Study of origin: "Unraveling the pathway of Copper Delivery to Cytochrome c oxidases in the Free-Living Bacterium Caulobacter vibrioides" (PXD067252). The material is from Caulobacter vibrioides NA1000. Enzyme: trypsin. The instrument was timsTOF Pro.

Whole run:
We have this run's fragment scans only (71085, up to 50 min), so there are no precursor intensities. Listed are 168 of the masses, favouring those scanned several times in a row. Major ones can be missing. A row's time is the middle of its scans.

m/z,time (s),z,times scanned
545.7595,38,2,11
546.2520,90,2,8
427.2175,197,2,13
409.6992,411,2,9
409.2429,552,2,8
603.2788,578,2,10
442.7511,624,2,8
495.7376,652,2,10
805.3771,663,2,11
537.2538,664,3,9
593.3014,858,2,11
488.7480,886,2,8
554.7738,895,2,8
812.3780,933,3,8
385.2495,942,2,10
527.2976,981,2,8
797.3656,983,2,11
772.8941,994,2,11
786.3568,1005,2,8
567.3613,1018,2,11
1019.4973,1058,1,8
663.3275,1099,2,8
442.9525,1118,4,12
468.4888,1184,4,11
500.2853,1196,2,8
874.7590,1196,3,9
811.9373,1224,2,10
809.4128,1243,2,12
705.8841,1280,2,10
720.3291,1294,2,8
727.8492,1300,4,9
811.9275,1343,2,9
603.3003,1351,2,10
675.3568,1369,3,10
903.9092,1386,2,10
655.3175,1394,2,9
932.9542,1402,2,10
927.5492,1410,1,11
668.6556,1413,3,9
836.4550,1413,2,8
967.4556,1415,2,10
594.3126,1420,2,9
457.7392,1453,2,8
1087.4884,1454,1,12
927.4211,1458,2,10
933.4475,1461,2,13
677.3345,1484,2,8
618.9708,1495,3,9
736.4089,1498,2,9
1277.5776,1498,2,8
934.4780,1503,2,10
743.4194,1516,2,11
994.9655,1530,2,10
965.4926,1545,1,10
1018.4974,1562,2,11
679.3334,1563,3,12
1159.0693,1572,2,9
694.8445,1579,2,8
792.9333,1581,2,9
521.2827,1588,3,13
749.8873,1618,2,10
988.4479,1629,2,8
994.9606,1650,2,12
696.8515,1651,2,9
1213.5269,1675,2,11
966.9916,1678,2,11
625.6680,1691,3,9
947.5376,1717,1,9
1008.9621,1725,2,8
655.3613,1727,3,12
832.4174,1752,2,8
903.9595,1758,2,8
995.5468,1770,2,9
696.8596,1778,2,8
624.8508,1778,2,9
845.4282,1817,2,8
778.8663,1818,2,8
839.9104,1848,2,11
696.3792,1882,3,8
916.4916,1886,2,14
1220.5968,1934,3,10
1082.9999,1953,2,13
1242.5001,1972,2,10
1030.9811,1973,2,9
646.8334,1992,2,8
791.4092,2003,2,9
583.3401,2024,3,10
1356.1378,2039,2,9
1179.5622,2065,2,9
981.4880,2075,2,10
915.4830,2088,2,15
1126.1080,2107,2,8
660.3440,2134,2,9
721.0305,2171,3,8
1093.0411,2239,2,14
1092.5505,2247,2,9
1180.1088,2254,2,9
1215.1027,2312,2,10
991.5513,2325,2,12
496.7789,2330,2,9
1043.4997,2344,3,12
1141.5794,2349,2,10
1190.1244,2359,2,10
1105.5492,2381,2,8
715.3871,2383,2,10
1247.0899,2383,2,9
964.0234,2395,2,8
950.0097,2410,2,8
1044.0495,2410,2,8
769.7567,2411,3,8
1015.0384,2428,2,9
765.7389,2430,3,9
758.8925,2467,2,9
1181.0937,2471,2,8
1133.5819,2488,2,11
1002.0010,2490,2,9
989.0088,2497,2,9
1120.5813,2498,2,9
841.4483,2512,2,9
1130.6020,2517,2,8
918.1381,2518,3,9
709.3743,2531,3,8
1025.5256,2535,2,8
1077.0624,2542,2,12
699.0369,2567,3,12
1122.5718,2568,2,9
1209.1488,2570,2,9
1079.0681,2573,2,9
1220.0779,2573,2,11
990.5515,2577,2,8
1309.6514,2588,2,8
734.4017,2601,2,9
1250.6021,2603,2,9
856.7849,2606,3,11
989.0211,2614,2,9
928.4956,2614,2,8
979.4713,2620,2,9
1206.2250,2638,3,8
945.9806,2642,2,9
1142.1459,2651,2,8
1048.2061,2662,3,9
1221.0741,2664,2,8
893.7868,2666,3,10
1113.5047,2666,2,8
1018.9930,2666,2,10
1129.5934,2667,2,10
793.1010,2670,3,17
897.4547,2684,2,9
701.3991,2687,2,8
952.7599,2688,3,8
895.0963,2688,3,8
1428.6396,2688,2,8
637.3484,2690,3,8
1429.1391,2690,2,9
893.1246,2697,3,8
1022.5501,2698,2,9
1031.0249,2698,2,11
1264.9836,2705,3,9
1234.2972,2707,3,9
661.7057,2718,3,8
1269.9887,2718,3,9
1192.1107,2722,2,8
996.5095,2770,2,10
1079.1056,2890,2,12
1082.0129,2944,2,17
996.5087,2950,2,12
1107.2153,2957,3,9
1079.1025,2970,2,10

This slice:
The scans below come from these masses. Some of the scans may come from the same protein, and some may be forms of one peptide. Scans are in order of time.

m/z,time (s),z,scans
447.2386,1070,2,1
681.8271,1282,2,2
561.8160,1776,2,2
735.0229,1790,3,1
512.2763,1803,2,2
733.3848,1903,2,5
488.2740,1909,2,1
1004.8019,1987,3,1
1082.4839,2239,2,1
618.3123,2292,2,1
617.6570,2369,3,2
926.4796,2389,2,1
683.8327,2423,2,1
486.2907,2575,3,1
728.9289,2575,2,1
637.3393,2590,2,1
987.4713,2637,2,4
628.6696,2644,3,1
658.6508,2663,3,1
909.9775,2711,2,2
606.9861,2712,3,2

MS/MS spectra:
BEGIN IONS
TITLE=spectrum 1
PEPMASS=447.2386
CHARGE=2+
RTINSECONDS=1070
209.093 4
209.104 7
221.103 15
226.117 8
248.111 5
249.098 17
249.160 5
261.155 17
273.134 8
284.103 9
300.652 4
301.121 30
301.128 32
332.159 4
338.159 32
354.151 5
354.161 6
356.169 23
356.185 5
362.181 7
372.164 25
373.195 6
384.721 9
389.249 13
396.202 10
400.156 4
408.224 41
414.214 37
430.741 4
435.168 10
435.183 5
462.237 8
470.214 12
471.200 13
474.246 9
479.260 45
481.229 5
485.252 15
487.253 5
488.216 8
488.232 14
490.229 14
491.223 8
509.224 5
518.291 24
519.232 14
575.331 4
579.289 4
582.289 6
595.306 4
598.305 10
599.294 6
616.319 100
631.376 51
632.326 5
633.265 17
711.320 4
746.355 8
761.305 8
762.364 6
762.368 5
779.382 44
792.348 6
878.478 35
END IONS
Identified fragments: none
Potential peptides: not identified

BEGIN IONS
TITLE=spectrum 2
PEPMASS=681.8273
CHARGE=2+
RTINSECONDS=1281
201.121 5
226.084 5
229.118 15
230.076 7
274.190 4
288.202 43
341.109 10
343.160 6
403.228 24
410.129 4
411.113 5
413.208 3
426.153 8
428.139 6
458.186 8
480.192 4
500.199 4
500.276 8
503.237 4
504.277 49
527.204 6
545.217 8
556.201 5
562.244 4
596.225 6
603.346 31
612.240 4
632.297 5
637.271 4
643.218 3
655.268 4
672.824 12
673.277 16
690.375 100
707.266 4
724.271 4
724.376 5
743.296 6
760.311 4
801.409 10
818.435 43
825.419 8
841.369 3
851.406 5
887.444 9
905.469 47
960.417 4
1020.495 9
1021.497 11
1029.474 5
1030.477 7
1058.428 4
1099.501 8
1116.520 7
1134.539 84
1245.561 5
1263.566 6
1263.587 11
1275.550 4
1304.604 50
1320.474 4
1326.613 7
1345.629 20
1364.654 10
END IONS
Identified fragments: none
Potential peptides: no peptide assigned

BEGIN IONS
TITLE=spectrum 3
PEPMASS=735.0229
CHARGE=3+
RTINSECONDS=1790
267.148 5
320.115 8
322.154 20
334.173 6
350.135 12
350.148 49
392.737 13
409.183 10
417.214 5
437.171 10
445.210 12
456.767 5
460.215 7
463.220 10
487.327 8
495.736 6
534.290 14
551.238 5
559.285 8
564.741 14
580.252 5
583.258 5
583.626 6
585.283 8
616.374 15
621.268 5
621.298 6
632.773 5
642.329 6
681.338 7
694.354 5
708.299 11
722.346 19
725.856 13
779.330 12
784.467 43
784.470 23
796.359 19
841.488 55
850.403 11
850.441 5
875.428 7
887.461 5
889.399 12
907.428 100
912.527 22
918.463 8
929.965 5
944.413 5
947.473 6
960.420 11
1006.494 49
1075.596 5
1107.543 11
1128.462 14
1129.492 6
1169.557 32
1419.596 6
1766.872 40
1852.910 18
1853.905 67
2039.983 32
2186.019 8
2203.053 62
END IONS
Identified fragments: 322.154 is a2 | 350.148 is b2 | 392.737 is y7 2+ | 409.183 is a3 | 456.767 is y9 2+ | 487.327 is y4 | 564.741 is b9 2+ | 616.374 is y5 | 784.467 is y7 | 841.488 is y8 | 875.428 is y16-NH3 2+ | 912.527 is y9 | 918.463 is y17-H2O 2+ | 1075.596 is y10 | 1128.462 is b9 | 1419.596 is b12 | 1766.872 is y16 | 1853.905 is y17 | 2039.983 is y18 | 2203.053 is p
Potential peptides:
* YWSPEHQEAYAGPAEALKR	confident
Protein: DUF2093 domain-containing protein (CCNA_02330, A0A0H3CA61)
Probable second peptide in the scan: EGIYVGQTYEGPR [z=2] - 463.220 is b4 | 621.298 is y5 | 722.346 is y6 | 850.403 is y7 | 907.428 is y8 | 1006.494 is y9 | 1169.557 is y10

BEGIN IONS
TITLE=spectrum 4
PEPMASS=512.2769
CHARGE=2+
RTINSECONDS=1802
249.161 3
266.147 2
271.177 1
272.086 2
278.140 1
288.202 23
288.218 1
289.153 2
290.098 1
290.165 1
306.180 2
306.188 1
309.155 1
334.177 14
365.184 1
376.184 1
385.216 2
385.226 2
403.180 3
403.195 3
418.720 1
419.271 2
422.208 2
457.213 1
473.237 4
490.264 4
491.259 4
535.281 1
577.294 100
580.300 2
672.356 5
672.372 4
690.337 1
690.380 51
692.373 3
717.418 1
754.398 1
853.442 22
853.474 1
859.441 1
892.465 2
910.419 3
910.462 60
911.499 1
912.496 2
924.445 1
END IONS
Identified fragments: 271.177 is y2-NH3 | 272.086 is int SSD-H2O | 288.202 is y2 | 289.153 is y5 2+ | 290.098 is int SSD | 306.180 is a3 | 334.177 is b3 | 385.216 is y3-H2O | 403.180 is int ISSD | 473.237 is y4-NH3 | 490.264 is y4 | 577.294 is y5 | 672.372 is y6-H2O | 690.380 is y6 | 853.442 is y7 | 910.462 is y8
Potential peptides:
* IGYISSDLR	confident
Protein: protein O-GlcNAc transferase (CCNA_01164, A0A0H3C799)

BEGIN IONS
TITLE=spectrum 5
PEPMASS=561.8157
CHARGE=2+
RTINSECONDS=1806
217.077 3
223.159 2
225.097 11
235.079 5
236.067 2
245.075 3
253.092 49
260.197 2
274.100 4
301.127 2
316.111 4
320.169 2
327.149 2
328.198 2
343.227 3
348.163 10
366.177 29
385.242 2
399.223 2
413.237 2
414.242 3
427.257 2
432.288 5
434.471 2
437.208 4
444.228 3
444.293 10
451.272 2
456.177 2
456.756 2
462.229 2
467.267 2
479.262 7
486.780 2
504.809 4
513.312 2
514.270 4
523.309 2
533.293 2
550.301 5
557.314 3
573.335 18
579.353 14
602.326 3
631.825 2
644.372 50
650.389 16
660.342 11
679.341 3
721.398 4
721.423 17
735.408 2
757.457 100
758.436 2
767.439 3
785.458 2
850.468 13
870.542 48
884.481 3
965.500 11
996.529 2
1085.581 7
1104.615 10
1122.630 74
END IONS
Identified fragments: 225.097 is a2 | 235.079 is b2-H2O | 253.092 is b2 | 328.198 is y3-NH3 | 348.163 is b3-H2O | 366.177 is b3 | 399.223 is int AEVV | 413.237 is int LAEV | 427.257 is y8-NH3 2+ | 444.293 is y4 | 479.262 is b4 | 550.301 is b5 | 573.335 is y5 | 644.372 is y6 | 679.341 is b6 | 757.457 is y7 | 870.542 is y8 | 1122.630 is p
Potential peptides:
* DHILAEVVAR	confident
Protein: TetR-family transcriptional regulator (CCNA_02424, A0A0H3C918)

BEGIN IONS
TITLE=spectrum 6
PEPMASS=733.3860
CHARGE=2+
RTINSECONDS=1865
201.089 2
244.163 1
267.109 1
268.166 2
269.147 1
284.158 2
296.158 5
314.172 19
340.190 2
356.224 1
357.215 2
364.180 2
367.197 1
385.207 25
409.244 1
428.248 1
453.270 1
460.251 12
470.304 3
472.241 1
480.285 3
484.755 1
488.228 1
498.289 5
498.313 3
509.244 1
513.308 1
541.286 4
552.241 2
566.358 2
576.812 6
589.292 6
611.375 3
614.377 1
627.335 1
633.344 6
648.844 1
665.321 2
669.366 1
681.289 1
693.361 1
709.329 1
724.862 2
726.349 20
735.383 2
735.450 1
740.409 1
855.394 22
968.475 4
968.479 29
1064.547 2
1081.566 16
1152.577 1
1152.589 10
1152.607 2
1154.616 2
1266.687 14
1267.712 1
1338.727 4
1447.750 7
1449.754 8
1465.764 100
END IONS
Identified fragments: 201.089 is b2 | 267.109 is int EH | 296.158 is b3-H2O | 314.172 is b3 | 357.215 is a4 | 367.197 is b4-H2O | 385.207 is b4 | 460.251 is y4 | 480.285 is b5-H2O | 498.289 is b5 | 541.286 is y9 2+ | 576.812 is y10 2+ | 589.292 is y5 | 611.375 is b6 | 633.344 is y11 2+ | 709.329 is y6-NH3 | 724.862 is p-NH3 2+ | 726.349 is y6 | 740.409 is b7 | 855.394 is y7 | 968.479 is y8 | 1064.547 is y9-NH3 | 1081.566 is y9 | 1152.607 is y10 | 1465.764 is p
Potential peptides:
* EALAIIEHEGVER	confident
Protein: TetR-family transcriptional regulator (CCNA_02424, A0A0H3C918)

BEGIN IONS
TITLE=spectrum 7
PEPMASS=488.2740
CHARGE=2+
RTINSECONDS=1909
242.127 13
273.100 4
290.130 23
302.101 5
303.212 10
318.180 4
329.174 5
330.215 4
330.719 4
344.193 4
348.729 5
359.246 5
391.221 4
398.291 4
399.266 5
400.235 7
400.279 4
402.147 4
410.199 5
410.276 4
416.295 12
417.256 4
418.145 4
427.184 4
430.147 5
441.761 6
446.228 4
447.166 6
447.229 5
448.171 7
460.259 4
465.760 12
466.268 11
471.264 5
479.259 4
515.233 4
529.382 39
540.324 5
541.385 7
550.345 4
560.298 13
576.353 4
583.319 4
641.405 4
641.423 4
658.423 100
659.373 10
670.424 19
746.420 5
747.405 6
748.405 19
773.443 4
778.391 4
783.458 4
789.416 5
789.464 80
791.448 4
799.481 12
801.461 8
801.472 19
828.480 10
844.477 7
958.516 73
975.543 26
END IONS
Identified fragments: 290.130 is a2 | 303.212 is y2 | 399.266 is y3-NH3 | 416.295 is y3 | 447.166 is b3 | 529.382 is y4 | 641.405 is y5-NH3 | 658.423 is y5 | 789.464 is y6 | 975.543 is p
Potential peptides:
* WMEILKR	confident
Protein: protein O-GlcNAc transferase (CCNA_01164, A0A0H3C799)

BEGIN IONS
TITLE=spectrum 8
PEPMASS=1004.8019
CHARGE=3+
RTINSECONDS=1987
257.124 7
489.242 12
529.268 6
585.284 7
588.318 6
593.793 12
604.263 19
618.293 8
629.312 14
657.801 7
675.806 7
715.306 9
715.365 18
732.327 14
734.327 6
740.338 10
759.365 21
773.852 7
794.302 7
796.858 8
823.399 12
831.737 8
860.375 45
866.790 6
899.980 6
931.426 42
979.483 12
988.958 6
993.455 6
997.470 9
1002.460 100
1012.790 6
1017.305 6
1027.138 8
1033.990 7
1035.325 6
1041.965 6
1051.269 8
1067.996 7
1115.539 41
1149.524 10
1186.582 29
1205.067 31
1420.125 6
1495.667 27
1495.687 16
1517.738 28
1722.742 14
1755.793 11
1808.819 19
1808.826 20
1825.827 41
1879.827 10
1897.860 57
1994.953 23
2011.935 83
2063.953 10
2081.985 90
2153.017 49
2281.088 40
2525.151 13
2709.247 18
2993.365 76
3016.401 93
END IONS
Identified fragments: 257.124 is int QQ | 489.242 is y4 | 529.268 is b5 | 585.284 is y11-NH3 2+ | 593.793 is y11 2+ | 604.263 is y5 | 629.312 is y12 2+ | 675.806 is b13-NH3 2+ | 715.306 is y6-NH3 | 715.365 is b7 | 732.327 is y6 | 759.365 is y14 2+ | 796.858 is b15 2+ | 823.399 is y15 2+ | 860.375 is y7 | 931.426 is y8 | 979.483 is b9 | 997.470 is b19-NH3 2+ | 1002.460 is y9 | 1067.996 is b21-H2O 2+ | 1115.539 is y10 | 1149.524 is y21 2+ | 1186.582 is y11 | 1205.067 is b23 2+ | 1495.667 is b14 | 1517.738 is y14 | 1755.793 is b16 | 1808.819 is b17-H2O | 1879.827 is b18-H2O | 1897.860 is b18 | 2063.953 is b20-H2O | 2081.985 is b20 | 2153.017 is b21 | 2281.088 is b22 | 2709.247 is b26
Potential peptides:
* GRTDVSVTYDSADQPYAAIAAQQDGQER	confident
Protein: LptE superfamily protein (CCNA_03866, A0A0H3CG81)

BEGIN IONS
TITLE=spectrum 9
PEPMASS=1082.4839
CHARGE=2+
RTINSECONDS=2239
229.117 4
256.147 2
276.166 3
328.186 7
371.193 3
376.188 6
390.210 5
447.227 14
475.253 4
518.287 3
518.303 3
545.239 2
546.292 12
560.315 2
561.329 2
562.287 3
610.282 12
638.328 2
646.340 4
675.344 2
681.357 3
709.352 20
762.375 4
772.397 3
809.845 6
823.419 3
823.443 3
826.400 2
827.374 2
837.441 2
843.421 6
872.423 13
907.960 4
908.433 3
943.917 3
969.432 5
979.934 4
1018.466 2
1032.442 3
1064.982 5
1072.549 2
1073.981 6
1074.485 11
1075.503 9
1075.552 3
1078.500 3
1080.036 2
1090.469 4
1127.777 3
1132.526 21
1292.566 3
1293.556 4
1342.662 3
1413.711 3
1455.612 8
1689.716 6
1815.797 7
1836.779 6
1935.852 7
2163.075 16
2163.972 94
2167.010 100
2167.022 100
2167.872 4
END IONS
Identified fragments: 229.117 is b2 | 276.166 is y2 | 328.186 is b3 | 376.188 is int EVF | 390.210 is y3 | 447.227 is int EVFA | 475.253 is b4 | 545.239 is int FAYY | 546.292 is b5 | 560.315 is y5 | 675.344 is y6 | 681.357 is a6 | 709.352 is b6 | 762.375 is y7 | 809.845 is y14 2+ | 872.423 is b7 | 1032.442 is b8 | 1073.981 is p-NH3 2+ | 1074.485 is p-NH3 2+ M+1 | 1075.503 is y10 | 1132.526 is y11 | 1292.566 is y12 | 1455.612 is y13 | 1689.716 is y15 | 1836.779 is y16 | 1935.852 is y17 | 2163.972 is p
Potential peptides:
* VEVFAYYC(+57.02)GPESSDGLNTR	confident
Protein: protein O-GlcNAc transferase (CCNA_01164, A0A0H3C799)

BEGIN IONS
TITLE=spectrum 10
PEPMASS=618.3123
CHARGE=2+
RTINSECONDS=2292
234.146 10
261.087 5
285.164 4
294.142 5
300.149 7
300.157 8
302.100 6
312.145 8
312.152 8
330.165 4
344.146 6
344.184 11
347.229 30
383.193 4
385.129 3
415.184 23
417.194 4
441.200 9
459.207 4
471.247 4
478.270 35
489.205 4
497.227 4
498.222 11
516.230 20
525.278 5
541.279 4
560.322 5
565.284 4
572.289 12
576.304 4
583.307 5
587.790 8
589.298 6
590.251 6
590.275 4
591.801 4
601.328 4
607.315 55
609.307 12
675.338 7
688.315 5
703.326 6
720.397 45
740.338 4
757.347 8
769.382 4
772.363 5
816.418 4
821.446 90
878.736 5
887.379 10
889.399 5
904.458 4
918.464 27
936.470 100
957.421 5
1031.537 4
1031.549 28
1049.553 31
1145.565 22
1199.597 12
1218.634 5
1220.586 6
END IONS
Identified fragments: 234.146 is y2 | 300.157 is b3 | 330.165 is int LDT | 344.146 is int DLD | 344.184 is int TLE | 347.229 is y3 | 415.184 is b4 | 459.207 is int DTLE | 478.270 is y4 | 498.222 is b5-H2O | 516.230 is b5 | 525.278 is y9 2+ | 589.298 is y5-H2O | 607.315 is y5 | 609.307 is p-H2O 2+ | 720.397 is y6 | 740.338 is b7-H2O | 821.446 is y7 | 889.399 is b8 | 918.464 is y8-H2O | 936.470 is y8 | 1031.549 is y9-H2O | 1049.553 is y9
Potential peptides:
* ADLDTLEMLSK	confident
Protein: protein O-GlcNAc transferase (CCNA_01164, A0A0H3C799)

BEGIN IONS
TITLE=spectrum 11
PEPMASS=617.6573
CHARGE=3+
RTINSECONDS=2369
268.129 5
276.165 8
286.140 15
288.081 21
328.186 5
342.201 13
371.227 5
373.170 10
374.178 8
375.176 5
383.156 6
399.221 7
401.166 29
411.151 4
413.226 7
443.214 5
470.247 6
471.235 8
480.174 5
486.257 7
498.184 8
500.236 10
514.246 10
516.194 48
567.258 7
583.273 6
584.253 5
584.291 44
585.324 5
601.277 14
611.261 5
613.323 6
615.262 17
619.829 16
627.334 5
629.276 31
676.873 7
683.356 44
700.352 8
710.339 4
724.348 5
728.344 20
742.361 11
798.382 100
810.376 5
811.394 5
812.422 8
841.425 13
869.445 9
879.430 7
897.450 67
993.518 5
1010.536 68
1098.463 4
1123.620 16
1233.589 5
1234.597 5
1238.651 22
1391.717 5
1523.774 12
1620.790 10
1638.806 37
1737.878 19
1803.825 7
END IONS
Identified fragments: 276.165 is y2 | 286.140 is int DGI | 288.081 is int DDG | 328.186 is b3 | 342.201 is int IDI | 399.221 is int GIDI | 401.166 is int DDGI | 413.226 is y3 | 443.214 is b4 | 470.247 is y4 | 500.236 is b5 | 567.258 is y5-NH3 | 584.291 is y5 | 585.324 is a6 | 613.323 is b6 | 619.829 is y11 2+ | 683.356 is y6 | 700.352 is a7 | 710.339 is b7-H2O | 728.344 is b7 | 798.382 is y7 | 811.394 is y15-NH3 2+ | 841.425 is b8 | 869.445 is y16 2+ | 879.430 is y8-H2O | 897.450 is y8 | 993.518 is y9-NH3 | 1010.536 is y9 | 1123.620 is y10 | 1238.651 is y11 | 1391.717 is y13-NH3 | 1523.774 is y14 | 1620.790 is y15-H2O | 1638.806 is y15 | 1737.878 is y16
Potential peptides:
* IVDDGIDILVDVNGHTR	confident
Protein: protein O-GlcNAc transferase (CCNA_01164, A0A0H3C799)

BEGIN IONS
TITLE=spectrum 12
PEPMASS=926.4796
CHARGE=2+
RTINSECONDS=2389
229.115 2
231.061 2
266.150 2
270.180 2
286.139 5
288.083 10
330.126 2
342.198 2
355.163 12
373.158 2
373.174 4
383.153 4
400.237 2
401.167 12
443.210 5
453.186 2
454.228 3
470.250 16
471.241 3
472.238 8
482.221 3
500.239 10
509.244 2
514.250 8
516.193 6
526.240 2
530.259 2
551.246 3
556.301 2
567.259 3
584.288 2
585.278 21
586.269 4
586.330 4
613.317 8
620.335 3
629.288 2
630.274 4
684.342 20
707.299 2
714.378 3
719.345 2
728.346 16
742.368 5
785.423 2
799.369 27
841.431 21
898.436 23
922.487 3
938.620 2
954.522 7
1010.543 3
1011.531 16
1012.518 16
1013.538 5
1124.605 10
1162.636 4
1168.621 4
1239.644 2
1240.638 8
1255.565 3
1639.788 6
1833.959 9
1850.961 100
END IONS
Against scan 11, this peptide measures about 0.99 Da heavier. Shared peaks include scan 11's b4, b5, b6, b7, b8 and y4. Moved by the same mass: scan 11's y5 to 585.278, y6 to 684.342, y7 to 799.369, y8 to 898.436, y9 to 1011.531.
Identified fragments: 231.061 is int DD | 286.139 is int DGI | 288.083 is int DDG | 401.167 is int DDGI | 443.210 is b4 | 470.250 is y4 | 472.238 is a5 | 482.221 is b5-H2O | 500.239 is b5 | 567.259 is y5-H2O | 585.278 is y5 | 613.317 is b6 | 684.342 is y6 | 728.346 is b7 | 799.369 is y7 | 841.431 is b8 | 898.436 is y8 | 954.522 is b9 | 1011.531 is y9 | 1124.605 is y10 | 1168.621 is b11 | 1239.644 is y11 | 1639.788 is y15
Potential peptides:
* IVDDGIDILVDVN(+0.98)GHTR	probable
Protein: protein O-GlcNAc transferase (CCNA_01164, A0A0H3C799)

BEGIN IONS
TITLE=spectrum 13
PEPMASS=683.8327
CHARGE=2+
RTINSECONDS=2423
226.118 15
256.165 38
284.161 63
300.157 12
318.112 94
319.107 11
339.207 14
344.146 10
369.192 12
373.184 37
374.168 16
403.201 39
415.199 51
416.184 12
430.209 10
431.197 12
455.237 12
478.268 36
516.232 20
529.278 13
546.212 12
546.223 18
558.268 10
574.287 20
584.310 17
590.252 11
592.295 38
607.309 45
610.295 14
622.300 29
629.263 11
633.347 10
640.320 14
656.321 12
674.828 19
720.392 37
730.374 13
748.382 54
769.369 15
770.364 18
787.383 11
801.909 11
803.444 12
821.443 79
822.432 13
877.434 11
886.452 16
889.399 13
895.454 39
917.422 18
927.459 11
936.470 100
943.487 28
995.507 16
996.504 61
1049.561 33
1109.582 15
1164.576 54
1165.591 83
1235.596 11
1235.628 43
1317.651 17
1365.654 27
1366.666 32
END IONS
Against scan 10, this peptide measures about 131.04 Da heavier. The peaks in common include that scan's y4, y5, y6, y7, y8 and y9. Shifted by that mass: that scan's b3 to 431.197 (b4 here), b4 to 546.223 (b5 here).
Identified fragments: 300.157 is int ADL | 318.112 is b3 | 344.146 is int DLD | 403.201 is a4 | 431.197 is b4 | 478.268 is y4 | 546.223 is b5 | 574.287 is y10-NH3 2+ | 607.309 is y5 | 629.263 is b6-H2O | 674.828 is p-H2O 2+ | 720.392 is y6 | 803.444 is y7-H2O | 821.443 is y7 | 889.399 is b8 | 936.470 is y8 | 1049.561 is y9 | 1164.576 is y10 | 1235.628 is y11 | 1366.666 is p
Potential peptides:
* MADLDTLEMLSK	confident
Protein: protein O-GlcNAc transferase (CCNA_01164, A0A0H3C799)

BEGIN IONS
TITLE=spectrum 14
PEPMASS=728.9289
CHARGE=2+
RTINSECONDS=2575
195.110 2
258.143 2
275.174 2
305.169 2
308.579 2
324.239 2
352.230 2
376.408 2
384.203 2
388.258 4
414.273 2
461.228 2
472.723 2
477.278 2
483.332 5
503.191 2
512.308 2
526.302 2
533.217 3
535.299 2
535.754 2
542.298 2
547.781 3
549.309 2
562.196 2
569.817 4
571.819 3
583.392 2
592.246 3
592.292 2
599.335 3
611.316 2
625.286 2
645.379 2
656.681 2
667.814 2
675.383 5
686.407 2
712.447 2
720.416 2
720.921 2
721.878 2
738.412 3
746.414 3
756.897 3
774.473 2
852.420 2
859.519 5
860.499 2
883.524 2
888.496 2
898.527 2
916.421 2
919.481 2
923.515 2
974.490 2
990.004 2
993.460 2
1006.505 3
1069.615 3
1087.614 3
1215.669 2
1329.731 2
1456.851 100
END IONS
Identified fragments: 258.143 is y3-NH3 | 275.174 is y3 | 352.230 is b3-H2O | 388.258 is y4 | 483.332 is b4 | 526.302 is b9-H2O 2+ | 535.299 is b9 2+ | 599.335 is y11-H2O 2+ | 675.383 is y6 | 720.416 is p-NH3 2+ | 720.921 is p-NH3 2+ M+1 | 746.414 is y7 | 859.519 is y8 | 883.524 is b8 | 1069.615 is b9 | 1087.614 is y10 | 1215.669 is y11 | 1456.851 is p
Potential peptides:
* KIQLDLATWLAGK	confident
Protein: LptE superfamily protein (CCNA_03866, A0A0H3CG81)

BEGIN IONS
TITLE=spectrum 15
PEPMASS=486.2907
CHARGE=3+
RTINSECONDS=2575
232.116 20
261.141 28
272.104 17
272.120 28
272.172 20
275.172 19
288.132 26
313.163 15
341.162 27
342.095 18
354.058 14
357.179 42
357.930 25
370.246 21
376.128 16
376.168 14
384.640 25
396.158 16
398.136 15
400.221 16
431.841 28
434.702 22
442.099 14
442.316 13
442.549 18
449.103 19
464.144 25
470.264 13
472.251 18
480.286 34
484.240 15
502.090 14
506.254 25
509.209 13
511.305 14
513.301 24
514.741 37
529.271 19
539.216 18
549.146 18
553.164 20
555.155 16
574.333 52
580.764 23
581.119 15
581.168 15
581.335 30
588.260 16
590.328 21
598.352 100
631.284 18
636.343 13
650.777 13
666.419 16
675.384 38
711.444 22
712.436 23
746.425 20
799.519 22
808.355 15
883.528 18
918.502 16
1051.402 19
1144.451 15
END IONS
Same neutral mass as scan 14, in a different charge state and at about the same time. The peaks in common include scan 14's b8, y3, y6 and y7.
Identified fragments: 275.172 is y3 | 357.179 is int QLD | 370.246 is b3 | 470.264 is int IQLD | 480.286 is p-H2O 3+ | 574.333 is y5 | 581.335 is b5-NH3 | 598.352 is b5 | 675.384 is y6 | 711.444 is b6 | 746.425 is y7 | 883.528 is b8
Potential peptides:
* KIQLDLATWLAGK	confident
Protein: LptE superfamily protein (CCNA_03866, A0A0H3CG81)

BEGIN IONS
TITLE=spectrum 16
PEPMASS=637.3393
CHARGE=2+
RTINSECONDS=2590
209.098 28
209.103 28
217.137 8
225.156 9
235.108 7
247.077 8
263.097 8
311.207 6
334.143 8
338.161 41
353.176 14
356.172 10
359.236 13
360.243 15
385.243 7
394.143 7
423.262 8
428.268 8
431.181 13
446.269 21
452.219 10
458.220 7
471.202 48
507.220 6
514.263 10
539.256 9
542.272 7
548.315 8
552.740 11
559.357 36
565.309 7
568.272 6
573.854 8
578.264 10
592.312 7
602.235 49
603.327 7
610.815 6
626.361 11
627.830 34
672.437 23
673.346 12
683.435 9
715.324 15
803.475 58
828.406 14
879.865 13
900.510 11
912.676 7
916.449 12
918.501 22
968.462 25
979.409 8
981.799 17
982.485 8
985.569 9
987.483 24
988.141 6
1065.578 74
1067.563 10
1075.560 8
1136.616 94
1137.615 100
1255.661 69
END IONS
Identified fragments: 209.103 is b2 | 247.077 is int DM | 338.161 is b3-H2O | 356.172 is b3 | 359.236 is y3 | 385.243 is int LLSA | 394.143 is int FDM | 428.268 is y4-H2O | 446.269 is y4 | 458.220 is b8 2+ | 471.202 is b4 | 559.357 is y5 | 602.235 is b5 | 672.437 is y6 | 715.324 is b6 | 803.475 is y7 | 828.406 is b7 | 900.510 is y8-H2O | 918.501 is y8 | 968.462 is b9-H2O | 1065.578 is y9 | 1136.616 is y10 | 1137.615 is y10 M+1
Potential peptides:
* HAFDMLLSALR	confident
Protein: TetR-family transcriptional regulator (CCNA_02424, A0A0H3C918)

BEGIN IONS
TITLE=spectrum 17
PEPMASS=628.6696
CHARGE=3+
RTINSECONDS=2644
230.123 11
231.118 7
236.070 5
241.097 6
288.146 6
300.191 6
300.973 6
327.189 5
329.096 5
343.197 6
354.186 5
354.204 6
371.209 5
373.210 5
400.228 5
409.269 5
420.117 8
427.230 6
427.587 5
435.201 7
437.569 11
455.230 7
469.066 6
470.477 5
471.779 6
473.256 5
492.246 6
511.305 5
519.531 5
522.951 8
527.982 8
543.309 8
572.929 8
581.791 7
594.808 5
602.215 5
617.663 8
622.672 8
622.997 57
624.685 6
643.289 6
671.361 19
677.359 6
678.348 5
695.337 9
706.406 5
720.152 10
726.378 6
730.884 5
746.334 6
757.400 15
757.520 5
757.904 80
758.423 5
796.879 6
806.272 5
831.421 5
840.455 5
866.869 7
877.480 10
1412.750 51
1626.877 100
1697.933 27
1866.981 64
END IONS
Identified fragments: 343.197 is int LTAG | 371.209 is b3 | 471.779 is y8 2+ | 622.672 is p-H2O 3+ | 622.997 is p-NH3 3+ | 671.361 is y12 2+ | 695.337 is b13-NH3 2+ | 706.406 is y6 | 757.400 is y14 2+ | 840.455 is y16-H2O 2+ | 1412.750 is y13 | 1626.877 is y15 | 1697.933 is y16
Potential peptides:
* WALTAGVQDHVVEALFK	probable
Protein: FrnE protein (CCNA_01919, A0A0H3C932)

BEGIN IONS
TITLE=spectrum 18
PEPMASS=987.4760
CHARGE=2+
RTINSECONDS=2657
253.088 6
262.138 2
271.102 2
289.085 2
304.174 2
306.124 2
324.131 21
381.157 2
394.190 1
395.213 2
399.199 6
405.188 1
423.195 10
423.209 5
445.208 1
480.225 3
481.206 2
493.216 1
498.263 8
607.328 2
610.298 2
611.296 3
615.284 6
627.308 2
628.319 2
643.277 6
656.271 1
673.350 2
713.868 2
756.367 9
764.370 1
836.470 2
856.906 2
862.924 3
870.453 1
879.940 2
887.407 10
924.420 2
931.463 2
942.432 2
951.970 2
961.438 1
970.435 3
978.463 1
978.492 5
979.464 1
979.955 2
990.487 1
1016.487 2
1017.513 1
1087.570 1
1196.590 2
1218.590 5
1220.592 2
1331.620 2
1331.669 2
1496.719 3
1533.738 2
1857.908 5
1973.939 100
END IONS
Identified fragments: 253.088 is b2 | 262.138 is y2 | 306.124 is b3-H2O | 324.131 is b3 | 399.199 is y3 | 405.188 is b4-H2O | 423.195 is b4 | 445.208 is int LMAE | 480.225 is b5 | 481.206 is int EVHD | 498.263 is y4 | 615.284 is a6 | 627.308 is y5 | 643.277 is b6 | 756.367 is b7 | 856.906 is b15 2+ | 887.407 is b8 | 978.463 is p-H2O 2+ | 1016.487 is y8 | 1218.590 is y10 | 1331.669 is y11 | 1533.738 is y13-H2O | 1973.939 is p
Potential peptides:
* DHAVGYLMAELFEVHDK	confident
Protein: protein O-GlcNAc transferase (CCNA_01164, A0A0H3C799)

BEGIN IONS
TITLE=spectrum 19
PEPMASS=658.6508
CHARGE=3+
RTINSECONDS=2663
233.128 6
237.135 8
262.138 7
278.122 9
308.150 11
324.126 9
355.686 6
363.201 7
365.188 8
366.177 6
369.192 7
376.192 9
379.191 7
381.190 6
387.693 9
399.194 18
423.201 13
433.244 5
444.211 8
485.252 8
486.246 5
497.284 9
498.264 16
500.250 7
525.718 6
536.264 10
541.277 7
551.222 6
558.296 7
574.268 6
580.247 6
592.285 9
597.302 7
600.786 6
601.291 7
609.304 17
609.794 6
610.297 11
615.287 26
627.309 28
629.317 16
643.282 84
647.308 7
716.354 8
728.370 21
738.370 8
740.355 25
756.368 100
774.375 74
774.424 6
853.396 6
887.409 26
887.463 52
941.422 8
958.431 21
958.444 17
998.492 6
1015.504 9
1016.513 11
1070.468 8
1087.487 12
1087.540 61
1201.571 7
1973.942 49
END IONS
Same neutral mass as scan 18, in a different charge state and at about the same time. Recurring here: scan 18's b4, b6, b7, b8, y2, y3, y4 and y5.
Identified fragments: 237.135 is int VH | 262.138 is y2 | 324.126 is b3 | 366.177 is int EVH | 381.190 is y3-H2O | 387.693 is y6 2+ | 399.194 is y3 | 423.201 is b4 | 433.244 is int VGYL | 444.211 is b8 2+ | 498.264 is y4 | 500.250 is y8-NH3 2+ | 600.786 is b11 2+ | 601.291 is y10-NH3 2+ | 609.304 is y5-H2O | 609.794 is y10 2+ | 615.287 is a6 | 627.309 is y5 | 643.282 is b6 | 728.370 is a7 | 756.368 is b7 | 774.375 is y6 | 887.409 is b8 | 887.463 is y7 | 958.444 is b9 | 998.492 is y8-H2O | 1016.513 is y8 | 1087.487 is b10 | 1087.540 is y9 | 1201.571 is y10-NH3 | 1973.942 is p
Potential peptides:
* DHAVGYLMAELFEVHDK	confident
Protein: protein O-GlcNAc transferase (CCNA_01164, A0A0H3C799)

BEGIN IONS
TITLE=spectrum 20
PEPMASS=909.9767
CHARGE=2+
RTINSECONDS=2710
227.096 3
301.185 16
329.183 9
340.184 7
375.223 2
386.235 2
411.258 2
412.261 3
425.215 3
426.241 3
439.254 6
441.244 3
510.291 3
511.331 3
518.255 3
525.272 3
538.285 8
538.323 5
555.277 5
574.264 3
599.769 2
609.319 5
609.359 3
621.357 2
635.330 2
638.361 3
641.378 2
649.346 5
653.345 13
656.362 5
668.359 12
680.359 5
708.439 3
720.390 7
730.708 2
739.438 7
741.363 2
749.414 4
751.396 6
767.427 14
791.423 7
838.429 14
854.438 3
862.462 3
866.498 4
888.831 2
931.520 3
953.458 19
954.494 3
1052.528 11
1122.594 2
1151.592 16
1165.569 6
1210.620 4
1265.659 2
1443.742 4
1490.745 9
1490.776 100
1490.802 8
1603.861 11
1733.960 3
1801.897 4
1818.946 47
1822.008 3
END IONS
Identified fragments: 301.185 is a4 | 329.183 is b4 | 340.184 is int LPE | 375.223 is y3 | 426.241 is b5 | 439.254 is int PELV | 518.255 is y10-NH3 2+ | 538.285 is y4 | 538.323 is int PELVV | 555.277 is b6 | 609.319 is y5 | 653.345 is int PELVVD | 668.359 is b7 | 680.359 is y6 | 739.438 is a8 | 749.414 is b8-H2O | 751.396 is y7 | 767.427 is b8 | 838.429 is y8 | 866.498 is b9 | 953.458 is y9 | 1052.528 is y10 | 1151.592 is y11 | 1210.620 is b13 | 1490.776 is y14 | 1603.861 is y15 | 1818.946 is p
Potential peptides:
* SAGLPELVVDSAAAYVEK	confident
Protein: protein O-GlcNAc transferase (CCNA_01164, A0A0H3C799)

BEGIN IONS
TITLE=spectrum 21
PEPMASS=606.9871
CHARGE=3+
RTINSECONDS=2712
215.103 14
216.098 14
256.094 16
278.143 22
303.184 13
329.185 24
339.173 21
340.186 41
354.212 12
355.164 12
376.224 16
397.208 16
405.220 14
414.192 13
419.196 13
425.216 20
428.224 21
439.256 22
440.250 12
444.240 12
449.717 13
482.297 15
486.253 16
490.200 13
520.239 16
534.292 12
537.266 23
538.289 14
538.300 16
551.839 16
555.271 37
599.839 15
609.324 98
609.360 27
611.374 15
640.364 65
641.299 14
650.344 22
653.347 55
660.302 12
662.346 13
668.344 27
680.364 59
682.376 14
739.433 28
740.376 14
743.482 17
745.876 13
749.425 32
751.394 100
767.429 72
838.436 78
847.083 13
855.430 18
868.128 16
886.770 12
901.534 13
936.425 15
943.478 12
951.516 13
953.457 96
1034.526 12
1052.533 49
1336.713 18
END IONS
Same neutral mass as scan 20, at another charge and at about the same time. Shared peaks include that scan's b8, y4, y5, y6, y7, y8, y9 and y10.
Identified fragments: 215.103 is int VD | 216.098 is b3 | 329.185 is b4 | 340.186 is int LPE | 397.208 is int GLPE | 439.256 is int PELV | 537.266 is b6-H2O | 538.289 is y4 | 555.271 is b6 | 609.324 is y5 | 650.344 is b7-H2O | 653.347 is int PELVVD | 662.346 is y6-H2O | 680.364 is y6 | 739.433 is a8 | 745.876 is y14 2+ | 749.425 is b8-H2O | 751.394 is y7 | 767.429 is b8 | 838.436 is y8 | 936.425 is y9-NH3 | 953.457 is y9 | 1034.526 is y10-H2O | 1052.533 is y10
Potential peptides:
* SAGLPELVVDSAAAYVEK	confident
Protein: protein O-GlcNAc transferase (CCNA_01164, A0A0H3C799)

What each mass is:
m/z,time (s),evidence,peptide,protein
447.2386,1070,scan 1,no label,-
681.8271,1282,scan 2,no label,-
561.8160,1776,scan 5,DHILAEVVAR,TetR-family transcriptional regulator (A0A0H3C918)
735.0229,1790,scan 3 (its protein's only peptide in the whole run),YWSPEHQEAYAGPAEALKR,DUF2093 domain-containing protein (A0A0H3CA61) (rests on one peptide)
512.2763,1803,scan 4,IGYISSDLR,protein O-GlcNAc transferase (A0A0H3C799)
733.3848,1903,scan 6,EALAIIEHEGVER,TetR-family transcriptional regulator (A0A0H3C918)
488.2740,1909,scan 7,WMEILKR,protein O-GlcNAc transferase (A0A0H3C799)
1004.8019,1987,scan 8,GRTDVSVTYDSADQPYAAIAAQQDGQER,LptE superfamily protein (A0A0H3CG81)
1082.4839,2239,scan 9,VEVFAYYC(+57.02)GPESSDGLNTR,protein O-GlcNAc transferase (A0A0H3C799)
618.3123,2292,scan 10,ADLDTLEMLSK,protein O-GlcNAc transferase (A0A0H3C799)
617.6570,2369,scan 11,IVDDGIDILVDVNGHTR,protein O-GlcNAc transferase (A0A0H3C799)
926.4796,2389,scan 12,IVDDGIDILVDVN(+0.98)GHTR,protein O-GlcNAc transferase (A0A0H3C799)
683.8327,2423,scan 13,MADLDTLEMLSK,protein O-GlcNAc transferase (A0A0H3C799)
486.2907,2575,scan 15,KIQLDLATWLAGK,LptE superfamily protein (A0A0H3CG81)
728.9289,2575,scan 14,KIQLDLATWLAGK,LptE superfamily protein (A0A0H3CG81)
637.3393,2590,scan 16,HAFDMLLSALR,TetR-family transcriptional regulator (A0A0H3C918)
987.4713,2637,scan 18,DHAVGYLMAELFEVHDK,protein O-GlcNAc transferase (A0A0H3C799)
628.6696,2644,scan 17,WALTAGVQDHVVEALFK,FrnE protein (A0A0H3C932)
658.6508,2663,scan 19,DHAVGYLMAELFEVHDK,protein O-GlcNAc transferase (A0A0H3C799)
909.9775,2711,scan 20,SAGLPELVVDSAAAYVEK,protein O-GlcNAc transferase (A0A0H3C799)
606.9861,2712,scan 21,SAGLPELVVDSAAAYVEK,protein O-GlcNAc transferase (A0A0H3C799)

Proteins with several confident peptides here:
- Scans 4, 7, 9, 10, 11, 12, 13, 18, 19, 20 and 21: 8 peptides of protein O-GlcNAc transferase (CCNA_01164, A0A0H3C799). These scans cover residues 1-12, 253-278, 281-299, 322-338, 441-447 and 542-559 of its 672 residues.
- Scans 5, 6 and 16: 3 peptides of TetR-family transcriptional regulator (CCNA_02424, A0A0H3C918). These scans cover residues 15-27, 52-61 and 124-134 of its 199 residues.
- Scans 8, 14 and 15: 2 peptides of LptE superfamily protein (CCNA_03866, A0A0H3CG81). These scans cover residues 116-143 and 151-163 of its 166 residues.